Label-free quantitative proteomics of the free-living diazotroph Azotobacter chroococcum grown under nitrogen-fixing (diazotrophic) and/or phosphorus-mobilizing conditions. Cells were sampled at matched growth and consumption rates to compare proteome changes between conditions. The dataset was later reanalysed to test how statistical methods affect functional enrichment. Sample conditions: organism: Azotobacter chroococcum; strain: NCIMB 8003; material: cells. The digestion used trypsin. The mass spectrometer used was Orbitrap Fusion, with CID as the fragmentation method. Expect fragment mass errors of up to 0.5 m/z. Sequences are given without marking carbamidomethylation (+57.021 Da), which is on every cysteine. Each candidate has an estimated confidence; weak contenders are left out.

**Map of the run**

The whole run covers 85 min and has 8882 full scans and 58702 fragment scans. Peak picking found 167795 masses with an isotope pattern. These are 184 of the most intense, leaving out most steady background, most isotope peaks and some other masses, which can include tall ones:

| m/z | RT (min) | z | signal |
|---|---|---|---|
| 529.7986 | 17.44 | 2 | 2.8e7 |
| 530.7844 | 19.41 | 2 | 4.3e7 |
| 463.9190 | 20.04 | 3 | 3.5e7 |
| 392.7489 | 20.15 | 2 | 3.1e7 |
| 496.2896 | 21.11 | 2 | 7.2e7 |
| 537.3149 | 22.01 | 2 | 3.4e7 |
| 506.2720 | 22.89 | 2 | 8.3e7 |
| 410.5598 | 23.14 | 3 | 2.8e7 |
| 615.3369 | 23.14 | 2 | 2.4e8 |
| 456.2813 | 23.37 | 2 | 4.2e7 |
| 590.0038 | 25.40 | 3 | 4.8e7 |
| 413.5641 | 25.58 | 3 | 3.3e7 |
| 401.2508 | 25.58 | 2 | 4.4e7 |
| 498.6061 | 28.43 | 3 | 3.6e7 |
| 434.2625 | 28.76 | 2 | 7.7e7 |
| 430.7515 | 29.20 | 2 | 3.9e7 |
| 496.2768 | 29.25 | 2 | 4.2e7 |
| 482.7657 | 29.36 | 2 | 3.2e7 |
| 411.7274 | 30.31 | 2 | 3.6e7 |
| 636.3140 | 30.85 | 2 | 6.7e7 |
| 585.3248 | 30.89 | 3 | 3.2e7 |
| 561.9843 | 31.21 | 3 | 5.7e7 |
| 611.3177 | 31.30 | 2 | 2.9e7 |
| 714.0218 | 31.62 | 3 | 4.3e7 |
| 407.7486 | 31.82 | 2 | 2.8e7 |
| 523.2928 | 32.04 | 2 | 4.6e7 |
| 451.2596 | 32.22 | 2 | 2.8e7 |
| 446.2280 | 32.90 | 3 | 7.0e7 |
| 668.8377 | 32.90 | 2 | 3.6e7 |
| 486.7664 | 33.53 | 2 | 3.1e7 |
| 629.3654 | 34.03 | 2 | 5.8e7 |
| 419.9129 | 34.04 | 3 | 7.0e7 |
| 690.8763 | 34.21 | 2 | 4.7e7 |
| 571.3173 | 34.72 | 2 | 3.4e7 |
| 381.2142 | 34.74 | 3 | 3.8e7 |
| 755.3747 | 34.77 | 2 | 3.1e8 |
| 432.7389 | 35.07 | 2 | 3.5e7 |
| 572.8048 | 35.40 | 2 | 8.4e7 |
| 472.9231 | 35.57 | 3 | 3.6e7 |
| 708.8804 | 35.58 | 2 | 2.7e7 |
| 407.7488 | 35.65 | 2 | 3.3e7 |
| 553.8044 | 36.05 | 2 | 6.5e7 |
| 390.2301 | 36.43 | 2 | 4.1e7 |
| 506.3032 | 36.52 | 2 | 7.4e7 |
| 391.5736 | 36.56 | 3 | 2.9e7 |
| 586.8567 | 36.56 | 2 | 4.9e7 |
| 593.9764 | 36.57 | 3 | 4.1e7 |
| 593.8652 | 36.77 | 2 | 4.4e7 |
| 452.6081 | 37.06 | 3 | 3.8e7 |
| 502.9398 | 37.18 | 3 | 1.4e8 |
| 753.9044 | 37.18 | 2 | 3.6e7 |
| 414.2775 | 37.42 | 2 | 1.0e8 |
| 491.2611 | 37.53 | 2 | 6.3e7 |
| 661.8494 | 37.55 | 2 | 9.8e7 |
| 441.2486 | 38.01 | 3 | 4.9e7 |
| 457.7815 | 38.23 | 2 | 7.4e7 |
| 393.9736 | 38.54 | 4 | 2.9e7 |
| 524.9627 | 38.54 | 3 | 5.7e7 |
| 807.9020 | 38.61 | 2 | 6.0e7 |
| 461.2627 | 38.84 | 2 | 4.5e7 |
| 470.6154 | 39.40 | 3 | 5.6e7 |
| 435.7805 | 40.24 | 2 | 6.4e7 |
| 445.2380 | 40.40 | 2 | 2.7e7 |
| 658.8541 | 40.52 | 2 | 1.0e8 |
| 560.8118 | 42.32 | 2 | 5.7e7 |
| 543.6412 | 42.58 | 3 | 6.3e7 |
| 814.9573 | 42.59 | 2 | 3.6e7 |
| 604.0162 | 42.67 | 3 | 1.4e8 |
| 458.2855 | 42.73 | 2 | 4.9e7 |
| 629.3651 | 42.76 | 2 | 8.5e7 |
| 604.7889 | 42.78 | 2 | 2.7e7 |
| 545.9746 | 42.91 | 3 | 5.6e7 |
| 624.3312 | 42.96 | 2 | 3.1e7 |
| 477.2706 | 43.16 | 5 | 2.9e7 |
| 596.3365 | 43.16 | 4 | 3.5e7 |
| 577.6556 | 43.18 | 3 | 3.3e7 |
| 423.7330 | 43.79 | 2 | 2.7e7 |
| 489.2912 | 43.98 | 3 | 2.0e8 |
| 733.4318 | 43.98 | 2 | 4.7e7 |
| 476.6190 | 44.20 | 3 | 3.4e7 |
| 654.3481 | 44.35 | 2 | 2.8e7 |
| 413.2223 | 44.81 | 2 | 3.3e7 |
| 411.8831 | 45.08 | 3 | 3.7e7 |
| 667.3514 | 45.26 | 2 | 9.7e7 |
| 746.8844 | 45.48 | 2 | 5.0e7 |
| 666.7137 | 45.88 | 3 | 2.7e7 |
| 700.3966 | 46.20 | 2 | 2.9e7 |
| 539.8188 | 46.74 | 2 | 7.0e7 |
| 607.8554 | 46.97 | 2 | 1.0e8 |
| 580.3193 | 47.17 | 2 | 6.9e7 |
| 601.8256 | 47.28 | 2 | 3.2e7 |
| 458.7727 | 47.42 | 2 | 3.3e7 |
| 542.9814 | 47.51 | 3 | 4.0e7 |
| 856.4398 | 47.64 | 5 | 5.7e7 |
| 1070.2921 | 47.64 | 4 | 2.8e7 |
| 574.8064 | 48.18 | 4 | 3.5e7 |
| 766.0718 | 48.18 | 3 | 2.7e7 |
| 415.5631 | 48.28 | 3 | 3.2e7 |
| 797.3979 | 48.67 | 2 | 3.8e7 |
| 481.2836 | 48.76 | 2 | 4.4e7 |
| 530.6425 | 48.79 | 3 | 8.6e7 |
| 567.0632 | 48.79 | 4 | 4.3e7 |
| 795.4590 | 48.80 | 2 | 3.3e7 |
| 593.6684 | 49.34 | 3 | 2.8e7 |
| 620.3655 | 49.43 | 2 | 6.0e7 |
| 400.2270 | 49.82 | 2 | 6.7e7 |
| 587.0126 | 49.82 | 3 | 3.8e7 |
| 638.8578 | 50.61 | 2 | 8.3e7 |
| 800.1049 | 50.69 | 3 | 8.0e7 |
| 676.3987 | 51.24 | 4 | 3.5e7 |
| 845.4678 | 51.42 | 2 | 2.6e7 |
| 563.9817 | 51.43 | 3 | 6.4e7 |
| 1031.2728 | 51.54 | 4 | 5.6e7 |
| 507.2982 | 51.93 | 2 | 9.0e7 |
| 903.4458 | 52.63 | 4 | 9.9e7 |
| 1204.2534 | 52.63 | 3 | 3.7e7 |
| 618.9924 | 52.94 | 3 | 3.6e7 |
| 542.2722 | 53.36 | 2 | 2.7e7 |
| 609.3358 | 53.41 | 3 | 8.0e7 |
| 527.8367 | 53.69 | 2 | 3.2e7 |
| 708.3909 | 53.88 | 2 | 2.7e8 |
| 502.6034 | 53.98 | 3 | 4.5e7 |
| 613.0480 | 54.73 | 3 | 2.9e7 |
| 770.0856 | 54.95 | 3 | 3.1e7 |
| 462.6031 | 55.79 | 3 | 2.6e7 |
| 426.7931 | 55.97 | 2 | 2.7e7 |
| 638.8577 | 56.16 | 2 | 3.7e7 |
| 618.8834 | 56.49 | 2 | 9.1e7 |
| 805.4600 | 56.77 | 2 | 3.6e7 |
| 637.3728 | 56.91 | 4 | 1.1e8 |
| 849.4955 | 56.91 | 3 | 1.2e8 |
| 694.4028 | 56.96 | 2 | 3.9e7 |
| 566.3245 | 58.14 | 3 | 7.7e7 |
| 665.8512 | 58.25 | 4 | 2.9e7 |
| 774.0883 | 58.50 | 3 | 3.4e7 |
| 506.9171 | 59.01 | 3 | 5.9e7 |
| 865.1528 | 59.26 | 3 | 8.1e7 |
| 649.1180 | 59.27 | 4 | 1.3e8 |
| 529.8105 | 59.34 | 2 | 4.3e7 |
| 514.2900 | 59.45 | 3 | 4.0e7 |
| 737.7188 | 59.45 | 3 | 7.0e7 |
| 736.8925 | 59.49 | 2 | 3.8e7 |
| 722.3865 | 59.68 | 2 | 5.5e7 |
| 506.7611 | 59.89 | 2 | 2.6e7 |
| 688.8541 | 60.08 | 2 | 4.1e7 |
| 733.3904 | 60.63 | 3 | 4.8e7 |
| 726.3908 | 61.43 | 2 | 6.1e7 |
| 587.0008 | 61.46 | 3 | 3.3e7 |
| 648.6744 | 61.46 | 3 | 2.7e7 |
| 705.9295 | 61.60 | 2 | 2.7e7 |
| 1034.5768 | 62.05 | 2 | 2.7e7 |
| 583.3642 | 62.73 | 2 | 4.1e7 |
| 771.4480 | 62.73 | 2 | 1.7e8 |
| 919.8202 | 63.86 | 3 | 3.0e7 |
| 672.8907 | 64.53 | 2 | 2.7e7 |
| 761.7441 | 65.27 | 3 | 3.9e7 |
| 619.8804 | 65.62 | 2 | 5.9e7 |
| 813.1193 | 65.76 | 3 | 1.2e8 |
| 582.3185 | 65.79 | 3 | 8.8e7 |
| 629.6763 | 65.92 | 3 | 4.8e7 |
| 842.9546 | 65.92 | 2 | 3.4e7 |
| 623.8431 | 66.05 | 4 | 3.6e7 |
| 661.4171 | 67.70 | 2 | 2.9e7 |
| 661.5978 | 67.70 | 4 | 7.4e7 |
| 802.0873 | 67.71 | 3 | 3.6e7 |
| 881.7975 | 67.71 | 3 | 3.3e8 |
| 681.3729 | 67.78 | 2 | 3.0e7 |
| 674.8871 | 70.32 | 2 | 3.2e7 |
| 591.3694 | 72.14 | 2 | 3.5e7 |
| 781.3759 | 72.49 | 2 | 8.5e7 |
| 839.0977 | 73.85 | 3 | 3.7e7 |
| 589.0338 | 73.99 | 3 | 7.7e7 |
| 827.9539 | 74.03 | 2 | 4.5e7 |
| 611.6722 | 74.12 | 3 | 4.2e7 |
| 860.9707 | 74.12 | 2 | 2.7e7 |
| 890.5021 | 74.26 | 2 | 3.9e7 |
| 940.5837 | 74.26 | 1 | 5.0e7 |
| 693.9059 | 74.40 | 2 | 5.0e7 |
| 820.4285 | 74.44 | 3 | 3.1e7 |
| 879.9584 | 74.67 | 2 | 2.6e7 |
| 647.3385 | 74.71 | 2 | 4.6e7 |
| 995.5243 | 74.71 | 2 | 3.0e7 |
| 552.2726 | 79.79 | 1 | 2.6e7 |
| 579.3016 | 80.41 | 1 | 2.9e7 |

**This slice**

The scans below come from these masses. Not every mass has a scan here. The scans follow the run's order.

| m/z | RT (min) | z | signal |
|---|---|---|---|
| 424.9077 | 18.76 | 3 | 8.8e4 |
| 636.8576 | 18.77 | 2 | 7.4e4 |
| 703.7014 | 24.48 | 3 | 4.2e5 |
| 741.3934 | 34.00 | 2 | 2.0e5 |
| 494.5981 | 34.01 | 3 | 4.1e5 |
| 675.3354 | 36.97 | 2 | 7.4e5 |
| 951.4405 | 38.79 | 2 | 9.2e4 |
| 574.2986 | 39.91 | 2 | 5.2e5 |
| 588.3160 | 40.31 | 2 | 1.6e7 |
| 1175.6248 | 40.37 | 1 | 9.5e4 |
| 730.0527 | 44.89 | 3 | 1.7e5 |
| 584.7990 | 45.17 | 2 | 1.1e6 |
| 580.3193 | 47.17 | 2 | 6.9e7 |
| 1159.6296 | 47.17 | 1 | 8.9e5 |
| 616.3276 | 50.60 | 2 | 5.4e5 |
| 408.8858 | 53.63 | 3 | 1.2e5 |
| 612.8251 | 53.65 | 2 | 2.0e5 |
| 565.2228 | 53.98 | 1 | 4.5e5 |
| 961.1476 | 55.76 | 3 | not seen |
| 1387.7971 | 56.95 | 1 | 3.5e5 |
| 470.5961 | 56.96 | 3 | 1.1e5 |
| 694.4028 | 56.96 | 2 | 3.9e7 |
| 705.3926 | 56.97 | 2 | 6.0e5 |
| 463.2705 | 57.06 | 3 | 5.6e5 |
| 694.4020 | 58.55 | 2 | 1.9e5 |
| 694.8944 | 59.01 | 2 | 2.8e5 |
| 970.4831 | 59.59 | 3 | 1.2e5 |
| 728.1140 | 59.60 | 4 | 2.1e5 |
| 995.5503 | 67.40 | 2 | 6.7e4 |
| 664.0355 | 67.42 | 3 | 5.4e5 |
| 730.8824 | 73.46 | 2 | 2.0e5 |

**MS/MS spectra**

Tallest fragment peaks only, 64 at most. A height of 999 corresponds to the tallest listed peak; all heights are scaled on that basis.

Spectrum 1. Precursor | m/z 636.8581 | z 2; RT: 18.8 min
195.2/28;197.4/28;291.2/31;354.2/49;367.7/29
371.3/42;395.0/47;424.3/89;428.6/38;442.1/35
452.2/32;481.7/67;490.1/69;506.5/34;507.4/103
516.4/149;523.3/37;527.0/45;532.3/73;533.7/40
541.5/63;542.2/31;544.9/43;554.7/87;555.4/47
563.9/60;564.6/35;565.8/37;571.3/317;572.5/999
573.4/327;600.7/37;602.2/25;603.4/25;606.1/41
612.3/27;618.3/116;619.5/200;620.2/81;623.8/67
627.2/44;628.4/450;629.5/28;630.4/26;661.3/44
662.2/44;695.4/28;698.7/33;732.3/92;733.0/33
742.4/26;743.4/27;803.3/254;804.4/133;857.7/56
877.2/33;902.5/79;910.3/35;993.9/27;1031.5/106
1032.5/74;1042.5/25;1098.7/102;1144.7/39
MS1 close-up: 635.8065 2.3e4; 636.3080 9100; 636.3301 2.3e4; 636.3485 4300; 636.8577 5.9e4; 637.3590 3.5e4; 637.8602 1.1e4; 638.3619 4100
Peak annotations:
ion	m/z
y4	532.3
y5 +E	661.3
y6 +A	732.3
y7 +A	803.3
y8 +V	902.5
y9 +E	1031.5
y9++	516.4
y10 +I	1144.7
b3 +KIE	371.3
b6 +VAA	612.3
b10	1098.7
y9-H2O++	507.4
b3-NH3	354.2
b4-H2O	452.2
b5-H2O	523.3
y7 M+1	804.4
y9 M+1	1032.5
Peptide candidates:
1) KIEVAAEKNDR | 99%

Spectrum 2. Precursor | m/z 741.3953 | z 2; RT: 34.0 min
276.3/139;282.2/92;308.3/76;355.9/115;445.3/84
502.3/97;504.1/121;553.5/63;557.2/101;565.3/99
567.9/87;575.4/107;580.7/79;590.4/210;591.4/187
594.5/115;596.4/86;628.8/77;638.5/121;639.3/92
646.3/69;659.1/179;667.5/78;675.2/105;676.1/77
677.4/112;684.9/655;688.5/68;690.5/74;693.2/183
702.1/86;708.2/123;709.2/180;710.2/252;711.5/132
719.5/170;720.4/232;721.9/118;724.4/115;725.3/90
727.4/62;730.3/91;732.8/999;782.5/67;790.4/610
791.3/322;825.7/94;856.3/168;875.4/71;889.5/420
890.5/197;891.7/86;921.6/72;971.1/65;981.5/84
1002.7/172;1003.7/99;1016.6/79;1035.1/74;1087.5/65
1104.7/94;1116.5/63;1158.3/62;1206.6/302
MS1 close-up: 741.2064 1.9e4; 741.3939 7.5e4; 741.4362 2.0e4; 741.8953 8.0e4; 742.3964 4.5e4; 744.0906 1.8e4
Peak annotations:
ion	m/z
y2 +TR	276.3
y5 +GKE	590.4
y6 +E	719.5
y7 +A	790.4
y8 +V	889.5
y8++	445.3
y9 +L	1002.7
b12	1206.6
b6-H2O	575.4
a6	565.3
a10	921.6
prec-H2O++	732.8
y7 M+1	791.3
y8 M+1	890.5
y9 M+1	1003.7
Peptide candidates:
1) TGYGTLVAEGKETR | 90%

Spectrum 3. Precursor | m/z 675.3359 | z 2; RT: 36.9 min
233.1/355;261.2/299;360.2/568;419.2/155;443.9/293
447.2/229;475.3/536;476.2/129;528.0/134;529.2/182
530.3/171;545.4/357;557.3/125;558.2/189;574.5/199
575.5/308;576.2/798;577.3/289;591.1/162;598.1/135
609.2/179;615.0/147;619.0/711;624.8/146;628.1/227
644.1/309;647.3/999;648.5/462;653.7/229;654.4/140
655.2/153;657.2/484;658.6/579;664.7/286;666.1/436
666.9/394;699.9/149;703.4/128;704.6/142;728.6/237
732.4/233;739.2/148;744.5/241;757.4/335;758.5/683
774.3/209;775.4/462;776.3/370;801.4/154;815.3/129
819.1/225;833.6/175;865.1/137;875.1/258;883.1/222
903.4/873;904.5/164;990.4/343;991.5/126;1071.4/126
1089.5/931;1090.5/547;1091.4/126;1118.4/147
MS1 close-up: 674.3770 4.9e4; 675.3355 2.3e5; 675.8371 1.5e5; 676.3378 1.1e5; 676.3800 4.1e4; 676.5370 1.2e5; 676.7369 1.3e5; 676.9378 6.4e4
Peak annotations:
ion	m/z
y3 +QGR	360.2
y4 +D	475.3
y5 +T	576.2
y6 +A	647.3
y7 +Q	775.4
y8 +Q	903.4
y10 +GE	1089.5
y10++	545.4
y11++ +F	619.0
b2 +LF	261.2
b4 +GE	447.2
b6 +QQ	703.4
b7 +A	774.3
b9 +TD	990.4
b10 +Q	1118.4
b5-H2O	557.3
a2	233.1
a4	419.2
b5-NH3 or y5-H2O	558.2
prec-H2O++	666.1
y4 M+1	476.2
y5 M+1	577.3
y6 M+1	648.5
y8 M+1	904.5
b9 M+1	991.5
y10 M+1	1090.5
Peptide candidates:
1) LFGEQQATDQGR | 99%

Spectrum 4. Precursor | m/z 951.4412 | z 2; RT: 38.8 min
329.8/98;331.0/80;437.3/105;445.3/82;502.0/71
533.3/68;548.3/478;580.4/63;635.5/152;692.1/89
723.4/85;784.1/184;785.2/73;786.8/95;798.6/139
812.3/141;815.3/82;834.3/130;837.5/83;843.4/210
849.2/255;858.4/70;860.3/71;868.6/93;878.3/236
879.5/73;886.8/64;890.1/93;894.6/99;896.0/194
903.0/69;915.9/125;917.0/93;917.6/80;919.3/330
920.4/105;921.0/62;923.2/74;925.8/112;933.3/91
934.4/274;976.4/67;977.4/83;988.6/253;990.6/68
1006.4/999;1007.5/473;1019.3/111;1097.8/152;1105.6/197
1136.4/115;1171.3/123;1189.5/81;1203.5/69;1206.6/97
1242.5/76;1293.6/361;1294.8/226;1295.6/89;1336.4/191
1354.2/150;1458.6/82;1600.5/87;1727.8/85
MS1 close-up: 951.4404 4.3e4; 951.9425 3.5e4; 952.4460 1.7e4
Peak annotations:
ion	m/z
y5	548.3
y9	919.3
y10 +S	1006.4
y11 +V	1105.6
y12 +T	1206.6
y13 +S	1293.6
y17++	858.4
y18++ +D	915.9
b18	1727.8
y12-NH3	1189.5
b9-H2O	878.3
b12-H2O	1136.4
b14-H2O	1336.4
b9-H2O M+1	879.5
y9 M+1	920.4
y10 M+1	1007.5
Peptide candidates:
1) ADGSDYSTVSGNSISGTQR | 99%

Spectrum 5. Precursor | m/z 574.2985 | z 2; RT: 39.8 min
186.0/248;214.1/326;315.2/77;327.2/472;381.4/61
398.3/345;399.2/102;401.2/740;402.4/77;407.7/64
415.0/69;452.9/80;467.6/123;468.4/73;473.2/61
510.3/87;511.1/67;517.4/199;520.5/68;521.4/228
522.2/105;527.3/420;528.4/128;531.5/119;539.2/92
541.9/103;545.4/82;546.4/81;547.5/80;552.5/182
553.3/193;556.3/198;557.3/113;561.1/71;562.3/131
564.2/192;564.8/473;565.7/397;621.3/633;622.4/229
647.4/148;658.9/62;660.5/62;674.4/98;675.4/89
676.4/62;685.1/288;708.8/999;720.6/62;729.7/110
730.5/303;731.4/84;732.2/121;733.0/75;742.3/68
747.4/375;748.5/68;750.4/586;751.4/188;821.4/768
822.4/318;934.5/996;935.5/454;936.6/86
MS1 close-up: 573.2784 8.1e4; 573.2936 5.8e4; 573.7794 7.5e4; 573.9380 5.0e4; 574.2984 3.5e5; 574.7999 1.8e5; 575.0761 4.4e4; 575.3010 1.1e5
Peak annotations:
ion	m/z
y3 +PER	401.2
y4 +Y	564.2
y5 +G	621.3
y6 +E	750.4
y7 +A	821.4
y8 +L	934.5
y9++ +V	517.4
b2 +NV	214.1
b3 +L	327.2
b4 +A	398.3
b5 +E	527.3
b7 +GY	747.4
b5-NH3	510.3
a6	556.3
prec-H2O++	564.8
b4 M+1	399.2
y3 M+1	402.4
b5 M+1	528.4
y5 M+1	622.4
b7 M+1	748.5
y6 M+1	751.4
y7 M+1	822.4
y8 M+1	935.5
Peptide candidates:
1) NVLAEGYPER | 99%

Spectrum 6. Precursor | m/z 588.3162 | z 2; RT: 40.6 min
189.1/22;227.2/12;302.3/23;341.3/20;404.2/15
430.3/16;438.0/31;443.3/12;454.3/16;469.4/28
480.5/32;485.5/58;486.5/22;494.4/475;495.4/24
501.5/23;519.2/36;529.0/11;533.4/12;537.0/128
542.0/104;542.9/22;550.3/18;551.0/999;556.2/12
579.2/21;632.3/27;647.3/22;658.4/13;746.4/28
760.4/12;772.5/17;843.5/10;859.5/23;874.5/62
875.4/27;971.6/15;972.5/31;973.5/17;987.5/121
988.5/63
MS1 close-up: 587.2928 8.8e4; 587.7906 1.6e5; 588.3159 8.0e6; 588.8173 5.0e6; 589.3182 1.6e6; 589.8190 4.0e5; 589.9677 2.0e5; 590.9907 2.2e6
Peak annotations:
ion	m/z
y2 +LG	189.1
y3 +I	302.3
y4 +Q	430.3
b4	404.2
b5 +D	519.2
b6 +K	647.3
b7 +V	746.4
b8 +Q	874.5
b9 +I	987.5
b9++	494.4
b10-H2O++	542.0
b10++ or y10-H2O++	551.0
b8 M+1	875.4
b9 M+1	988.5
Peptide candidates:
1) GM[Oxidation]QADKVQILG | 99%

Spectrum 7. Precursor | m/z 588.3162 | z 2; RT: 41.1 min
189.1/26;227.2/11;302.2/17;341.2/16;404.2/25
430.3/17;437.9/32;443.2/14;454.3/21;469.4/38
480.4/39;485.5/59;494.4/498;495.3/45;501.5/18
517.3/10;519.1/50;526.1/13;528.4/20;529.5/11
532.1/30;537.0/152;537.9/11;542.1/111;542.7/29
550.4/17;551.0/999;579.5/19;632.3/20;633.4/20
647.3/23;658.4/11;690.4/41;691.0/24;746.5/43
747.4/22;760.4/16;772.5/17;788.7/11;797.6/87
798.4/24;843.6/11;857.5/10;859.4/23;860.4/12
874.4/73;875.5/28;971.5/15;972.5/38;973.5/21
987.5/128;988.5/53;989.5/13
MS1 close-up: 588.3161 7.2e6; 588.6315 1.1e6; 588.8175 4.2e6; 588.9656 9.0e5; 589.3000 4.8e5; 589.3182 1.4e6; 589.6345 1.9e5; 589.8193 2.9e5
Same precursor as scan 6. The peaks in common include that scan's b4, b5, b6, b8, b9, b9++, y2 and y3.
Peak annotations:
ion	m/z
y2 +LG	189.1
y3 +I	302.2
b4	404.2
b5 +D	519.1
b6 +K	647.3
b8 +VQ	874.4
b9 +I	987.5
b9++	494.4
b10-H2O++	542.1
b10++ or y10-H2O++	551.0
b8 M+1	875.5
b9 M+1	988.5
Peptide candidates:
1) GM[Oxidation]QADKVQILG | 99%

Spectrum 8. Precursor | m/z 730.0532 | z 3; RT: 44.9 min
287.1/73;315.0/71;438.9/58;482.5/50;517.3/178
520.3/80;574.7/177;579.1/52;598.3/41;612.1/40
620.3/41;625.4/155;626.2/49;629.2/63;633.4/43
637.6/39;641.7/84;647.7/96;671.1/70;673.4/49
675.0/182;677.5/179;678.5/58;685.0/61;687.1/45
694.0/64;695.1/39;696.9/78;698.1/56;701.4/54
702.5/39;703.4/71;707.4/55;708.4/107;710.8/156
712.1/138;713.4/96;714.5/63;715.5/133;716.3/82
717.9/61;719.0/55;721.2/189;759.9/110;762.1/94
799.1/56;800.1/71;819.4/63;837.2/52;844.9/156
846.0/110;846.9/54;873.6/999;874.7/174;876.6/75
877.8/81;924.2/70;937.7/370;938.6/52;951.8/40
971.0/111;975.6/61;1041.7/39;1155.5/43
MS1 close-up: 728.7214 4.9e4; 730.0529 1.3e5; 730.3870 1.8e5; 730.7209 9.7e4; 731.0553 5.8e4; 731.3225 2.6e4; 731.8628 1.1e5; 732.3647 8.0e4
Peak annotations:
ion	m/z
y6	677.5
y9++ +RAE	517.3
y10++ +D	574.7
y12++ +AE	675.0
y14++ +GL	759.9
y16++ +GL	844.9
y17++ +G	873.6
y18++ +K	937.7
y18+++	625.4
b13	1155.5
b14-H2O++ or b14-NH3++	647.7
y6 M+1	678.5
Peptide candidates:
1) TGGVKGGLGLAEDRAEASIACR | 90%

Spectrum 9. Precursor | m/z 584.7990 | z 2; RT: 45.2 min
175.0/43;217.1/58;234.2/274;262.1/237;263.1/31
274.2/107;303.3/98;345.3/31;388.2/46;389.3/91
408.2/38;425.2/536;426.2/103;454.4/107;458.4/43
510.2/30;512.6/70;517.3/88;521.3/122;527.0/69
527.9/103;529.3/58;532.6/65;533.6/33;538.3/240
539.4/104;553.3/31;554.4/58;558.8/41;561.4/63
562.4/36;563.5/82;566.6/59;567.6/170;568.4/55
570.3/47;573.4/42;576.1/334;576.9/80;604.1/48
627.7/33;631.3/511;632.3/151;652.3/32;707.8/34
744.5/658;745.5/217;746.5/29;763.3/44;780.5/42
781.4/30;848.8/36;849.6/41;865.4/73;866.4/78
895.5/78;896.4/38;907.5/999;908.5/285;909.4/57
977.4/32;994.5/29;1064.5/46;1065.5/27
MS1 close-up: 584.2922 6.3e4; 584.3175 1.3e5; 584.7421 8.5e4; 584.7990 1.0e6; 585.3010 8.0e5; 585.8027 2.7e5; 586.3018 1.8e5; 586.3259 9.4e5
Peak annotations:
ion	m/z
y2 +VR	274.2
y3 +D	389.3
y4 +Q	517.3
y5 +N	631.3
y6 +I	744.5
y7 +Y	907.5
y7++	454.4
y8++ +F	527.9
b2 +NF	262.1
b3 +Y	425.2
b4 +I	538.3
b5 +N	652.3
b6 +Q	780.5
b7 +D	895.5
b8 +V	994.5
b3-NH3	408.2
b4-NH3	521.3
b6-NH3	763.3
a2	234.2
prec-H2O++	576.1
b3 M+1	426.2
b4 M+1	539.4
y5 M+1	632.3
y6 M+1	745.5
b7 M+1	896.4
y7 M+1	908.5
Peptide candidates:
1) NFYINQDVR | 99%

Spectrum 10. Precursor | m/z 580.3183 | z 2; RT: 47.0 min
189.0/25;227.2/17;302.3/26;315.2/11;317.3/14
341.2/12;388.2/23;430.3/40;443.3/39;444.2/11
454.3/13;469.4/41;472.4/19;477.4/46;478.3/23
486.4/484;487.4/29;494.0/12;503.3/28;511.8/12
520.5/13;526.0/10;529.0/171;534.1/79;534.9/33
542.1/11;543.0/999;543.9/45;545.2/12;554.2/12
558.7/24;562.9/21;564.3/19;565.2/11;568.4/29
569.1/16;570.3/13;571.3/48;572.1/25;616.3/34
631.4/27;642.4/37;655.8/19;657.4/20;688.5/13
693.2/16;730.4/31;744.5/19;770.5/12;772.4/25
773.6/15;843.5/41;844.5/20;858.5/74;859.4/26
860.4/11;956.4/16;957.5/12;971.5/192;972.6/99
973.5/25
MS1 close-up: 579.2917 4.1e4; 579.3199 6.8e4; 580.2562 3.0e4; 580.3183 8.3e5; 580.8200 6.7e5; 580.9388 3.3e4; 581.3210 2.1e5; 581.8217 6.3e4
Relative to scan 6, this peptide measures about 16.00 Da lighter. Recurring here: scan 6's y3 and y4. Shifted by that mass: scan 6's b4 to 388.2, b5 to 503.3, b6 to 631.4, b7 to 730.4, b8 to 858.5.
Peak annotations:
ion	m/z
y3 +ILG	302.3
y4 +Q	430.3
y6 +KV	657.4
y7 +D	772.4
y8 +A	843.5
b4	388.2
b5 +D	503.3
b6 +K	631.4
b7 +V	730.4
b8 +Q	858.5
y9++ or b9++	486.4
b10++ or y10-H2O++	543.0
b9 or y9	971.5
prec-H2O++	571.3
y7 M+1	773.6
y8 M+1	844.5
b8 M+1	859.4
Peptide candidates:
1) GMQADKVQILG | 98%

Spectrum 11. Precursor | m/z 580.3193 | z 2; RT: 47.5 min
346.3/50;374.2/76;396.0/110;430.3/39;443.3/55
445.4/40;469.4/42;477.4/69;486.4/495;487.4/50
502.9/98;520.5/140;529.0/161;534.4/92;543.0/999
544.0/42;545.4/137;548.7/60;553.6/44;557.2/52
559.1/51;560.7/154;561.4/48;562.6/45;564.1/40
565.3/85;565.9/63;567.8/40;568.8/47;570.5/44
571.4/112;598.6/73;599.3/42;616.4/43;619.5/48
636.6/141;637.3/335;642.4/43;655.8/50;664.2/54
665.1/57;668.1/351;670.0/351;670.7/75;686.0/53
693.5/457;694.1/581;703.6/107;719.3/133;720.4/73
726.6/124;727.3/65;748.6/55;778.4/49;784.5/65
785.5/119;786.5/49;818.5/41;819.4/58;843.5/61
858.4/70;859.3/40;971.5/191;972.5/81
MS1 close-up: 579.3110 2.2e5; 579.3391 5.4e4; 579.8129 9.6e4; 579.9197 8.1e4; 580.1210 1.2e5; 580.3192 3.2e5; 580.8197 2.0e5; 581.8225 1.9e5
Same precursor as scan 10. Recurring here: scan 10's b5, b8 and y8.
Peak annotations:
ion	m/z
y5	529.0
y8 +ADK	843.5
b5	502.9
b8 +KVQ	858.4
y9++ or b9++	486.4
b10++ or y10-H2O++	543.0
y9 or b9	971.5
prec-H2O++	571.4
b8 M+1	859.3
Peptide candidates:
1) GMQADKVQILG | 95%

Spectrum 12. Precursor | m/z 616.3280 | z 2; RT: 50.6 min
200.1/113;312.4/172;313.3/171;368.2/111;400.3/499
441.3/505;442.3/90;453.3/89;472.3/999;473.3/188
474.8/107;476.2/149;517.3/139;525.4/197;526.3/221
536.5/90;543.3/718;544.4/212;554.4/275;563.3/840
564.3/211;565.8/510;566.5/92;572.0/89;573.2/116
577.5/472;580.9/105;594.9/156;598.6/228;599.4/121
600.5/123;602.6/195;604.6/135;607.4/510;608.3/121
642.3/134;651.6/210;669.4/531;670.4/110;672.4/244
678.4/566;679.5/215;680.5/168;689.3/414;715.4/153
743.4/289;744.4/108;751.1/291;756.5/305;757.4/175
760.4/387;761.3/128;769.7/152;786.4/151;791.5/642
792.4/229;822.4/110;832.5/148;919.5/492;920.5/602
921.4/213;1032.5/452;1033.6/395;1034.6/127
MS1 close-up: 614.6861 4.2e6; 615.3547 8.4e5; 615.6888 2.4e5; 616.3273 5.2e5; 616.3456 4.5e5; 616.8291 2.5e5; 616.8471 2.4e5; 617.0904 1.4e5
Peak annotations:
ion	m/z
y3 +PQR	400.3
y4 +Y	563.3
y5 +D	678.4
y6 +L	791.5
y7 +E	920.5
y8 +L	1033.6
y8++	517.3
y9++ +P	565.8
b4	441.3
b5 +L	554.4
b6 +D	669.4
b7 +Y	832.5
a5	526.3
prec-H2O++	607.4
b4 M+1	442.3
y4 M+1	564.3
b6 M+1	670.4
y5 M+1	679.5
y6 M+1	792.4
y7 M+1	921.4
y8 M+1	1034.6
Peptide candidates:
1) TPLELDYPQR | 99%

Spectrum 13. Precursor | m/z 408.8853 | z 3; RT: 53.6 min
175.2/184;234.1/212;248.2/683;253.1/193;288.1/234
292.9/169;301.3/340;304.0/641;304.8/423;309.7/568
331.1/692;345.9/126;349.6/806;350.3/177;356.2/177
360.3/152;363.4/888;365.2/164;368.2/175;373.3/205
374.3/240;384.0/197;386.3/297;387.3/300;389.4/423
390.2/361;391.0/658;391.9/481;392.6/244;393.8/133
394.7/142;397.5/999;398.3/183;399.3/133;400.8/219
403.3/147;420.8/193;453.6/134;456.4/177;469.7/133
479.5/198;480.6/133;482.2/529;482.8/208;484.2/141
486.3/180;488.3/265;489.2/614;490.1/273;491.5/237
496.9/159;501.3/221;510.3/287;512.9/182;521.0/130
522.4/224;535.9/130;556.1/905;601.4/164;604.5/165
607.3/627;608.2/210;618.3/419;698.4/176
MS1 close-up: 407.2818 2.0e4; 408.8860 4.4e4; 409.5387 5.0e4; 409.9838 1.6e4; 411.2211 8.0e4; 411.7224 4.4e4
Peak annotations:
ion	m/z
y2 +TK	248.2
y4 +FD	510.3
y5 +P	607.3
y5++	304.0
y8++ +KLD	482.2
y9++ +F	556.1
b5	618.3
b5++	309.7
b8++ +PFD	489.2
b4-NH3	486.3
a2	234.1
y5 M+1	608.2
Peptide candidates:
1) NFKLDPFDTK | 99%

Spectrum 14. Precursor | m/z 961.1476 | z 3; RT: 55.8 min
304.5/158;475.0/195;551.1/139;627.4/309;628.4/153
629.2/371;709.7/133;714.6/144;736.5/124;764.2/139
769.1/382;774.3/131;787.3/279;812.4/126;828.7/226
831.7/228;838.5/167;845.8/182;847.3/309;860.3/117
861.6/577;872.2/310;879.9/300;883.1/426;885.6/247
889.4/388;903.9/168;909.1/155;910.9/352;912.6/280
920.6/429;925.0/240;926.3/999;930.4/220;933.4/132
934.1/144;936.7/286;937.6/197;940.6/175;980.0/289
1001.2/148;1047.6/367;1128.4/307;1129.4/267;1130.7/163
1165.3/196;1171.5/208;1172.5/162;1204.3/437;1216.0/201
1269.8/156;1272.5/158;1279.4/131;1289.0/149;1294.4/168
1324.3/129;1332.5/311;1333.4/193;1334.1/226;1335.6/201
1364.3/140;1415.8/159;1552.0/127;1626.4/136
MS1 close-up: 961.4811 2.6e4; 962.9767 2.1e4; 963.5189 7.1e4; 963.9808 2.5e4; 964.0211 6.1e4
Peak annotations:
ion	m/z
y5	627.4
y6 +C	787.3
y10	1294.4
y12++ +KD	769.1
y19++	1165.3
y22++ +PHT	1332.5
b5	551.1
b22++	1289.0
y14++ or y22-H2O+++	883.1
y5 M+1	628.4
Peptide candidates:
1) SQPHTITVHILDKDYCIACPPEER selected as M+2 | 55%

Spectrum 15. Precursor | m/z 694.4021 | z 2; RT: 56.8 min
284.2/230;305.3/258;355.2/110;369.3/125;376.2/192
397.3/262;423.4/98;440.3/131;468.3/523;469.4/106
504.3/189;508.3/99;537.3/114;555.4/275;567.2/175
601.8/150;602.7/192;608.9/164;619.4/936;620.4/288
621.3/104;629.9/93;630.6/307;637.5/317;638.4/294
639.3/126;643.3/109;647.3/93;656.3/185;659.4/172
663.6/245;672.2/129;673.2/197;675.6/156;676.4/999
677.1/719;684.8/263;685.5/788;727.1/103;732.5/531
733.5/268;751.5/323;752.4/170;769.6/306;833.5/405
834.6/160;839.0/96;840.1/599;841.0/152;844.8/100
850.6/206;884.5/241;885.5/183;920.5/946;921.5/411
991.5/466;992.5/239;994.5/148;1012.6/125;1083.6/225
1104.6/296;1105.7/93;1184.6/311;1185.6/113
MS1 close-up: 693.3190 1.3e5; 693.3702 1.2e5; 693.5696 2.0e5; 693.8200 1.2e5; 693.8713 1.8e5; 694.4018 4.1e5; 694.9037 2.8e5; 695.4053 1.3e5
Peak annotations:
ion	m/z
y3 +TGK	305.3
y4 +A	376.2
y5 +Q	504.3
y6 +D	619.4
y7 +L	732.5
y8 +T	833.5
y9 +S	920.5
y10 +A	991.5
y11 +L	1104.6
b3 +ALV	284.2
b4 +L	397.3
b5 +A	468.3
b6 +S	555.4
b8 +TL	769.6
b9 +D	884.5
b10 +Q	1012.6
b11 +A	1083.6
b12 +T	1184.6
b6-H2O	537.3
b8-H2O	751.5
a4	369.3
a5	440.3
prec-H2O++	685.5
b5 M+1	469.4
y6 M+1	620.4
y7 M+1	733.5
b8-H2O M+1	752.4
y8 M+1	834.6
y9 M+1	921.5
y10 M+1	992.5
y11 M+1	1105.7
Peptide candidates:
1) ALVLASTLDQATGK | 99%

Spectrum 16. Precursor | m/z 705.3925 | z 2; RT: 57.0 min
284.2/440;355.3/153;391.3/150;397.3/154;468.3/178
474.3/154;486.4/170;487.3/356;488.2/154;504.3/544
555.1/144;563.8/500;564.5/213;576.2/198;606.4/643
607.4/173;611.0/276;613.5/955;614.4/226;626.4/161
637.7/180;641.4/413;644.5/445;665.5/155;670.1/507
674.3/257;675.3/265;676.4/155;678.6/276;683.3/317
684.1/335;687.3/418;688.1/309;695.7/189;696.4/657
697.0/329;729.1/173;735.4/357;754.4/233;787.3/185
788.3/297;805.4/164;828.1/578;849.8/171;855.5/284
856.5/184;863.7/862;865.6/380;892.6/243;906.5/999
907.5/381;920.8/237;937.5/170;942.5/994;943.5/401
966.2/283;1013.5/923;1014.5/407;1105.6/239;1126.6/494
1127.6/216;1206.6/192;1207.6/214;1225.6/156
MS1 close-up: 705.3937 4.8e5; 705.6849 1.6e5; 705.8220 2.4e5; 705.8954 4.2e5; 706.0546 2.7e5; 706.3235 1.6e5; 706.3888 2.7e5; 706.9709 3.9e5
Against scan 15, this peptide measures about 21.98 Da heavier. Shared peaks include that scan's b3, b4, b5 and y5. Moved by the same mass: scan 15's b9 to 906.5, b11 to 1105.6, b12 to 1206.6, y6 to 641.4, y7 to 754.4.
Peak annotations:
ion	m/z
y5	504.3
y6 +D[Cation:Na]	641.4
y7 +L	754.4
y8 +T	855.5
y9 +S	942.5
y10 +A	1013.5
y11 +L	1126.6
y11++	563.8
y12 +V	1225.6
y12++	613.5
y13++ +L	670.1
b3 +ALV	284.2
b4 +L	397.3
b5 +A	468.3
b9	906.5
b11 +QA	1105.6
b12 +T	1206.6
y5-H2O	486.4
y12-H2O	1207.6
prec-H2O++	696.4
y8 M+1	856.5
b9 M+1	907.5
y9 M+1	943.5
y10 M+1	1014.5
y11 M+1	1127.6
Peptide candidates:
1) ALVLASTLDQATGK, carrying a sodium ion in place of a proton (+21.982 Da) at an undetermined site | 90%

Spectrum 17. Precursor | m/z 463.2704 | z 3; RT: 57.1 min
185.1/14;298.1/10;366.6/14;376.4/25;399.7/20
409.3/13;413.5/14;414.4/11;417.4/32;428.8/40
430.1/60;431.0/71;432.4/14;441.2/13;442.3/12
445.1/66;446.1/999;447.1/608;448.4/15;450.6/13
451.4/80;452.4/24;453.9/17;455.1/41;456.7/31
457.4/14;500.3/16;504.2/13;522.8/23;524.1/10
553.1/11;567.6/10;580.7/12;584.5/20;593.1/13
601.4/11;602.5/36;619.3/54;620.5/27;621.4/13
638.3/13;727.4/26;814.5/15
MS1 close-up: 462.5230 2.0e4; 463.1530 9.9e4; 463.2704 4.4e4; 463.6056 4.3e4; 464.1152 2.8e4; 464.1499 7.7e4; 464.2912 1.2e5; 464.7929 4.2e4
Peak annotations:
ion	m/z
y6	619.3
y8++ +TL	417.4
y12++	602.5
y6 M+1	620.5
Peptide candidates:
1) ALVLASTLDQATGK | 90%

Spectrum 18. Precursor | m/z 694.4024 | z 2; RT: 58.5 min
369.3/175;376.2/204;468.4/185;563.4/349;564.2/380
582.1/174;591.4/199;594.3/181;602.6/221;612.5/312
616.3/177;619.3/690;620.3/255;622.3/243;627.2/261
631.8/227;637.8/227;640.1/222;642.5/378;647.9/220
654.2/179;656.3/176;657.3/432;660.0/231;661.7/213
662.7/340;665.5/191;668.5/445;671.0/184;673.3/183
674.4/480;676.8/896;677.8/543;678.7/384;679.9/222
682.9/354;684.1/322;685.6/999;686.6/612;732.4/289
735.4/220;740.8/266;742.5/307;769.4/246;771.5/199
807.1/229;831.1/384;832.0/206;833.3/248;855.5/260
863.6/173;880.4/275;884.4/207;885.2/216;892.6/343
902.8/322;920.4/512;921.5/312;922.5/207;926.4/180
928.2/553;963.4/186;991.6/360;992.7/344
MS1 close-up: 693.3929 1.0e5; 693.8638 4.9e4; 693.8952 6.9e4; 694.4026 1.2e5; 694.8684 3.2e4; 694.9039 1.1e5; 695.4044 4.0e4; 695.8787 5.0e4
The same precursor as scan 15, but 2 min later. Recurring here: scan 15's b8, b9, y4, y6, y7, y8, y9 and y10.
Peak annotations:
ion	m/z
y4	376.2
y6 +DQ	619.3
y7 +L	732.4
y8 +T	833.3
y9 +S	920.4
y10 +A	991.6
b5	468.4
b7 +ST	656.3
b8 +L	769.4
b9 +D	884.4
a4	369.3
prec-H2O++	685.6
y6 M+1	620.3
y9 M+1	921.5
Peptide candidates:
1) ALVLASTLDQATGK | 99%

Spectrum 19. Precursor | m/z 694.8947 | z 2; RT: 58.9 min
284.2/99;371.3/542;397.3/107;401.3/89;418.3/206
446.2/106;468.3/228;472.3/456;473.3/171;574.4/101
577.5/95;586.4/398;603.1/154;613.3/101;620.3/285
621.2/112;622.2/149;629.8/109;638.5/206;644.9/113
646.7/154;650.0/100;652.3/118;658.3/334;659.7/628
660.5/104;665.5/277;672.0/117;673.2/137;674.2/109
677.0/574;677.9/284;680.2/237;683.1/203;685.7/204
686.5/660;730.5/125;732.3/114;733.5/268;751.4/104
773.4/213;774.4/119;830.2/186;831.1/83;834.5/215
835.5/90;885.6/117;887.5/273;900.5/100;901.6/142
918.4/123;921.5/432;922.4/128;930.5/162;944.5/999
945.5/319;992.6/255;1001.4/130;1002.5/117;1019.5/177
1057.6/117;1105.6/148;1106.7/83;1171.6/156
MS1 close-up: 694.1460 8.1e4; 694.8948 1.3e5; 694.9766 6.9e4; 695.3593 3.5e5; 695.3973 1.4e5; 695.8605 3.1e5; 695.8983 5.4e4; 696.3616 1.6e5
Against scan 15, this peptide measures about 0.99 Da heavier. Shared peaks include that scan's b3, b4 and b5.
Peak annotations:
ion	m/z
y6	620.3
y7 +L	733.5
y8 +T	834.5
y9 +S	921.5
y10 +A	992.6
y11 +L	1105.6
y13++ +LV	659.7
b3 +ALV	284.2
b4 +L	397.3
b5 +A	468.3
b7-H2O	638.5
b8-H2O	751.4
y6 M+1	621.2
y8 M+1	835.5
y9 M+1	922.4
y11 M+1	1106.7
Peptide candidates:
1) ALVLASTLDQ[Deamidated]ATGK | 85%

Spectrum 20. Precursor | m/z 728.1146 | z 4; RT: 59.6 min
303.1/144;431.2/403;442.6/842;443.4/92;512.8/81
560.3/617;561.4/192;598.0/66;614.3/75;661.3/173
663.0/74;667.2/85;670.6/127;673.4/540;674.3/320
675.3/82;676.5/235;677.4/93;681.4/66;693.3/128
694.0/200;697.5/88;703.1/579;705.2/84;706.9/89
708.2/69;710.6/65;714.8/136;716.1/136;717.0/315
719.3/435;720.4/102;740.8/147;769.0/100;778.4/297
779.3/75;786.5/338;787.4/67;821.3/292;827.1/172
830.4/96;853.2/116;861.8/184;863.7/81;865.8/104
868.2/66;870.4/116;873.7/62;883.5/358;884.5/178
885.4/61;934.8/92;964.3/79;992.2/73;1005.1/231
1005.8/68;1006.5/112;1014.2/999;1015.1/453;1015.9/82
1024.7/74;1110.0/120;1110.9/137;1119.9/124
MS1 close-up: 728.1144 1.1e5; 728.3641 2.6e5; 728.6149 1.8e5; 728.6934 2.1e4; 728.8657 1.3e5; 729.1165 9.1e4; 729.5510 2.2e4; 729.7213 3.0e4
Peak annotations:
ion	m/z
y3 +GAR	303.1
y4 +Q	431.2
y5 +E	560.3
y6 +L	673.4
y7 +L	786.5
y8 +P	883.5
b14++	861.8
b15++ +F	934.8
b17++ +GT	1014.2
b17-H2O++	1005.1
b19-H2O++	1110.0
y5 M+1	561.4
y7 M+1	787.4
y8 M+1	884.5
Peptide candidates:
1) GDYPREYQALYHNNFGTPLLEQGAR | 90%

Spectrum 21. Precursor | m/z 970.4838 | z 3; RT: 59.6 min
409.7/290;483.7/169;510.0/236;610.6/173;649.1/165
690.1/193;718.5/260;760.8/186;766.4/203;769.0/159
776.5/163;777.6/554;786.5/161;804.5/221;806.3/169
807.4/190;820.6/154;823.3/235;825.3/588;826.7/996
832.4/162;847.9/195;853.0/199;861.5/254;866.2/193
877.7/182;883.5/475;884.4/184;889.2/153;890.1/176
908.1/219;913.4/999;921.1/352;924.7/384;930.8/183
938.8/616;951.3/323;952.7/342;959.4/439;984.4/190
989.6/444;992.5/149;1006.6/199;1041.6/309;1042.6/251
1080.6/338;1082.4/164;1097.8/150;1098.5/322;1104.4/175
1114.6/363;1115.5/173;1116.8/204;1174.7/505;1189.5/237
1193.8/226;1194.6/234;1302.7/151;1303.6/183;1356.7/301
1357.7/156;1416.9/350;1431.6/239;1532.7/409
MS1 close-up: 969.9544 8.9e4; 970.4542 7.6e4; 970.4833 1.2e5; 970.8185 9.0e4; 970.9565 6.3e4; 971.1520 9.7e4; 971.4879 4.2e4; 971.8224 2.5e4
The same neutral mass as scan 20, at another charge and at about the same time. The peaks in common include that scan's b14++, y7 and y8.
Peak annotations:
ion	m/z
y7	786.5
y8 +P	883.5
y10 +GT	1041.6
y12 +NF	1302.7
y13 +N	1416.9
y14++ +H	777.6
y17++ +ALY	951.3
y21+++	826.7
y23+++ +YP	913.4
b6	718.5
b9 +YQA	1080.6
b10 +L	1193.8
b11 +Y	1356.7
b13++ +HN	804.5
b14++ +N	861.5
b8-NH3	992.5
y8 M+1	884.4
y10 M+1	1042.6
b11 M+1	1357.7
Peptide candidates:
1) GDYPREYQALYHNNFGTPLLEQGAR | 99%

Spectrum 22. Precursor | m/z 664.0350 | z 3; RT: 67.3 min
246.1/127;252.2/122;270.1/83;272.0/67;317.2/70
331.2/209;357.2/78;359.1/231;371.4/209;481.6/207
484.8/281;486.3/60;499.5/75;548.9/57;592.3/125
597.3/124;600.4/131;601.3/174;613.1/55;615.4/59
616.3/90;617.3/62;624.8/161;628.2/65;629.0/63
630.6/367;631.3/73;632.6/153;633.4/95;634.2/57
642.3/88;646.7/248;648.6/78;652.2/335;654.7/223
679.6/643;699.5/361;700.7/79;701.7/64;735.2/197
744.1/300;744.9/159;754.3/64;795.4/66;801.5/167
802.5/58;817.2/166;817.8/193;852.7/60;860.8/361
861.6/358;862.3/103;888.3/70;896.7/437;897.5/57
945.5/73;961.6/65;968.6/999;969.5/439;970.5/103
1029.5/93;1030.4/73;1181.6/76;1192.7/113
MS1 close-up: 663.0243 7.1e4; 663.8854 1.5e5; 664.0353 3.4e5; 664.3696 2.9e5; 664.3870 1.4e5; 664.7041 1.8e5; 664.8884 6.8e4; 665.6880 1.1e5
Peak annotations:
ion	m/z
y3 +VPR	371.4
y4 +K	499.5
y5 +T	600.4
y6 +V	699.5
y8 +YV	961.6
y12++	679.6
y13++ +E	744.1
y14++ +F	817.8
y16++ +AS	896.7
b3 +TPA	270.1
b4 +S	357.2
b6 +FE	633.4
b8 +PA	801.5
b10 +ID	1029.5
b11 +Y	1192.7
b11++	597.3
b12++ +V	646.7
y13-H2O++	735.2
b3-H2O	252.2
b5-H2O	486.3
b6-H2O	615.4
y8++ or y4-H2O	481.6
y17+++ or y11++	630.6
y6 M+1	700.7
b8 M+1	802.5
b10 M+1	1030.4
Peptide candidates:
1) TPASFEPAIDYVVTKVPR | 99%

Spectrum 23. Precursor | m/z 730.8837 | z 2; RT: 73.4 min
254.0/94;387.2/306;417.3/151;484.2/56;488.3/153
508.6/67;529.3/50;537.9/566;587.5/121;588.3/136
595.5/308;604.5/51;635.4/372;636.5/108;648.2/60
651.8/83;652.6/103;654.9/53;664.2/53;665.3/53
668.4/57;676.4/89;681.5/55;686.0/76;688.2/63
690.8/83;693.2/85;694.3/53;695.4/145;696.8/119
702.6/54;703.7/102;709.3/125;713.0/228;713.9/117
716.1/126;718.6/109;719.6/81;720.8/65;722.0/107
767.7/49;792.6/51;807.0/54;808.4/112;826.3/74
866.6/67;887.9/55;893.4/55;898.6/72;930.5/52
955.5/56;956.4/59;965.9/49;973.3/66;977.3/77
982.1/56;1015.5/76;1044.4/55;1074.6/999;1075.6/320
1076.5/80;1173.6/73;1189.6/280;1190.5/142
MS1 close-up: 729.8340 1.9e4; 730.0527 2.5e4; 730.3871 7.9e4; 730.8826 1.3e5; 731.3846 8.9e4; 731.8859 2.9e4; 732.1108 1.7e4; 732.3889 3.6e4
Peak annotations:
ion	m/z
y3 +ELR	417.3
y4 +A	488.3
y5 +F	635.4
y9	1074.6
y9++	537.9
y10 +D	1189.6
y10++	595.5
y11++ +I	651.8
y12++ +S	695.4
b4	387.2
b5 +P	484.2
b8 +DQV	826.3
b10 +FA	1044.4
b11 +E	1173.6
b3-H2O	254.0
b7-H2O	709.3
b8-H2O	808.4
b9-H2O	955.5
b9-NH3	956.4
prec-H2O++	722.0
y5 M+1	636.5
y9 M+1	1075.6
y10 M+1	1190.5
Peptide candidates:
1) ASIDPDQVFAELR | 99%

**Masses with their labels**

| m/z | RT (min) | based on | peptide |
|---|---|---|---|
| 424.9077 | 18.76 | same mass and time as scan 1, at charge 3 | KIEVAAEKNDR |
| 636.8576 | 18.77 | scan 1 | KIEVAAEKNDR |
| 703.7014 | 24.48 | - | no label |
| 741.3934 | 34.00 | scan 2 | TGYGTLVAEGKETR |
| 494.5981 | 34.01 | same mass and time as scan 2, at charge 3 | TGYGTLVAEGKETR |
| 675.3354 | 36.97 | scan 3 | LFGEQQATDQGR |
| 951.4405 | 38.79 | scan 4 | ADGSDYSTVSGNSISGTQR |
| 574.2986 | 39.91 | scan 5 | NVLAEGYPER |
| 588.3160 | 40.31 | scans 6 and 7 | GM[Oxidation]QADKVQILG |
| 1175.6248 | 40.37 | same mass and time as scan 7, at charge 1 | GM[Oxidation]QADKVQILG |
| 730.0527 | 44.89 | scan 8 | TGGVKGGLGLAEDRAEASIACR |
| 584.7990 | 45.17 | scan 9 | NFYINQDVR |
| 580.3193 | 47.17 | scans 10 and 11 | GMQADKVQILG |
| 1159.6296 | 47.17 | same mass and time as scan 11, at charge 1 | GMQADKVQILG |
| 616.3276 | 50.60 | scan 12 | TPLELDYPQR |
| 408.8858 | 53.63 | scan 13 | NFKLDPFDTK |
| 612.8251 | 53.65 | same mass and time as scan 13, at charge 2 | NFKLDPFDTK |
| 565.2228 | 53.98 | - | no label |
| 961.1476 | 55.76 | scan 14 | SQPHTITVHILDKDYCIACPPEER selected as M+2 (uncertain) |
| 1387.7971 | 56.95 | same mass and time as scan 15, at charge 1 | ALVLASTLDQATGK |
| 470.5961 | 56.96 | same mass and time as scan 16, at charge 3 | ALVLASTLDQATGK with a sodium ion in place of a proton (+21.982 Da) (unlocalised) |
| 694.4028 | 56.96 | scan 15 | ALVLASTLDQATGK |
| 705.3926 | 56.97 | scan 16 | ALVLASTLDQATGK with a sodium ion in place of a proton (+21.982 Da) (unlocalised) |
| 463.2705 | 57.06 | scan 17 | ALVLASTLDQATGK |
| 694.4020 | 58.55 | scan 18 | ALVLASTLDQATGK |
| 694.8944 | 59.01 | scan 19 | ALVLASTLDQ[Deamidated]ATGK |
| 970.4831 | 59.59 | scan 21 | GDYPREYQALYHNNFGTPLLEQGAR |
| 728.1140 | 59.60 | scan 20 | GDYPREYQALYHNNFGTPLLEQGAR |
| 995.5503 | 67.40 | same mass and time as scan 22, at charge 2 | TPASFEPAIDYVVTKVPR |
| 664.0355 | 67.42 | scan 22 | TPASFEPAIDYVVTKVPR |
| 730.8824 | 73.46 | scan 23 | ASIDPDQVFAELR |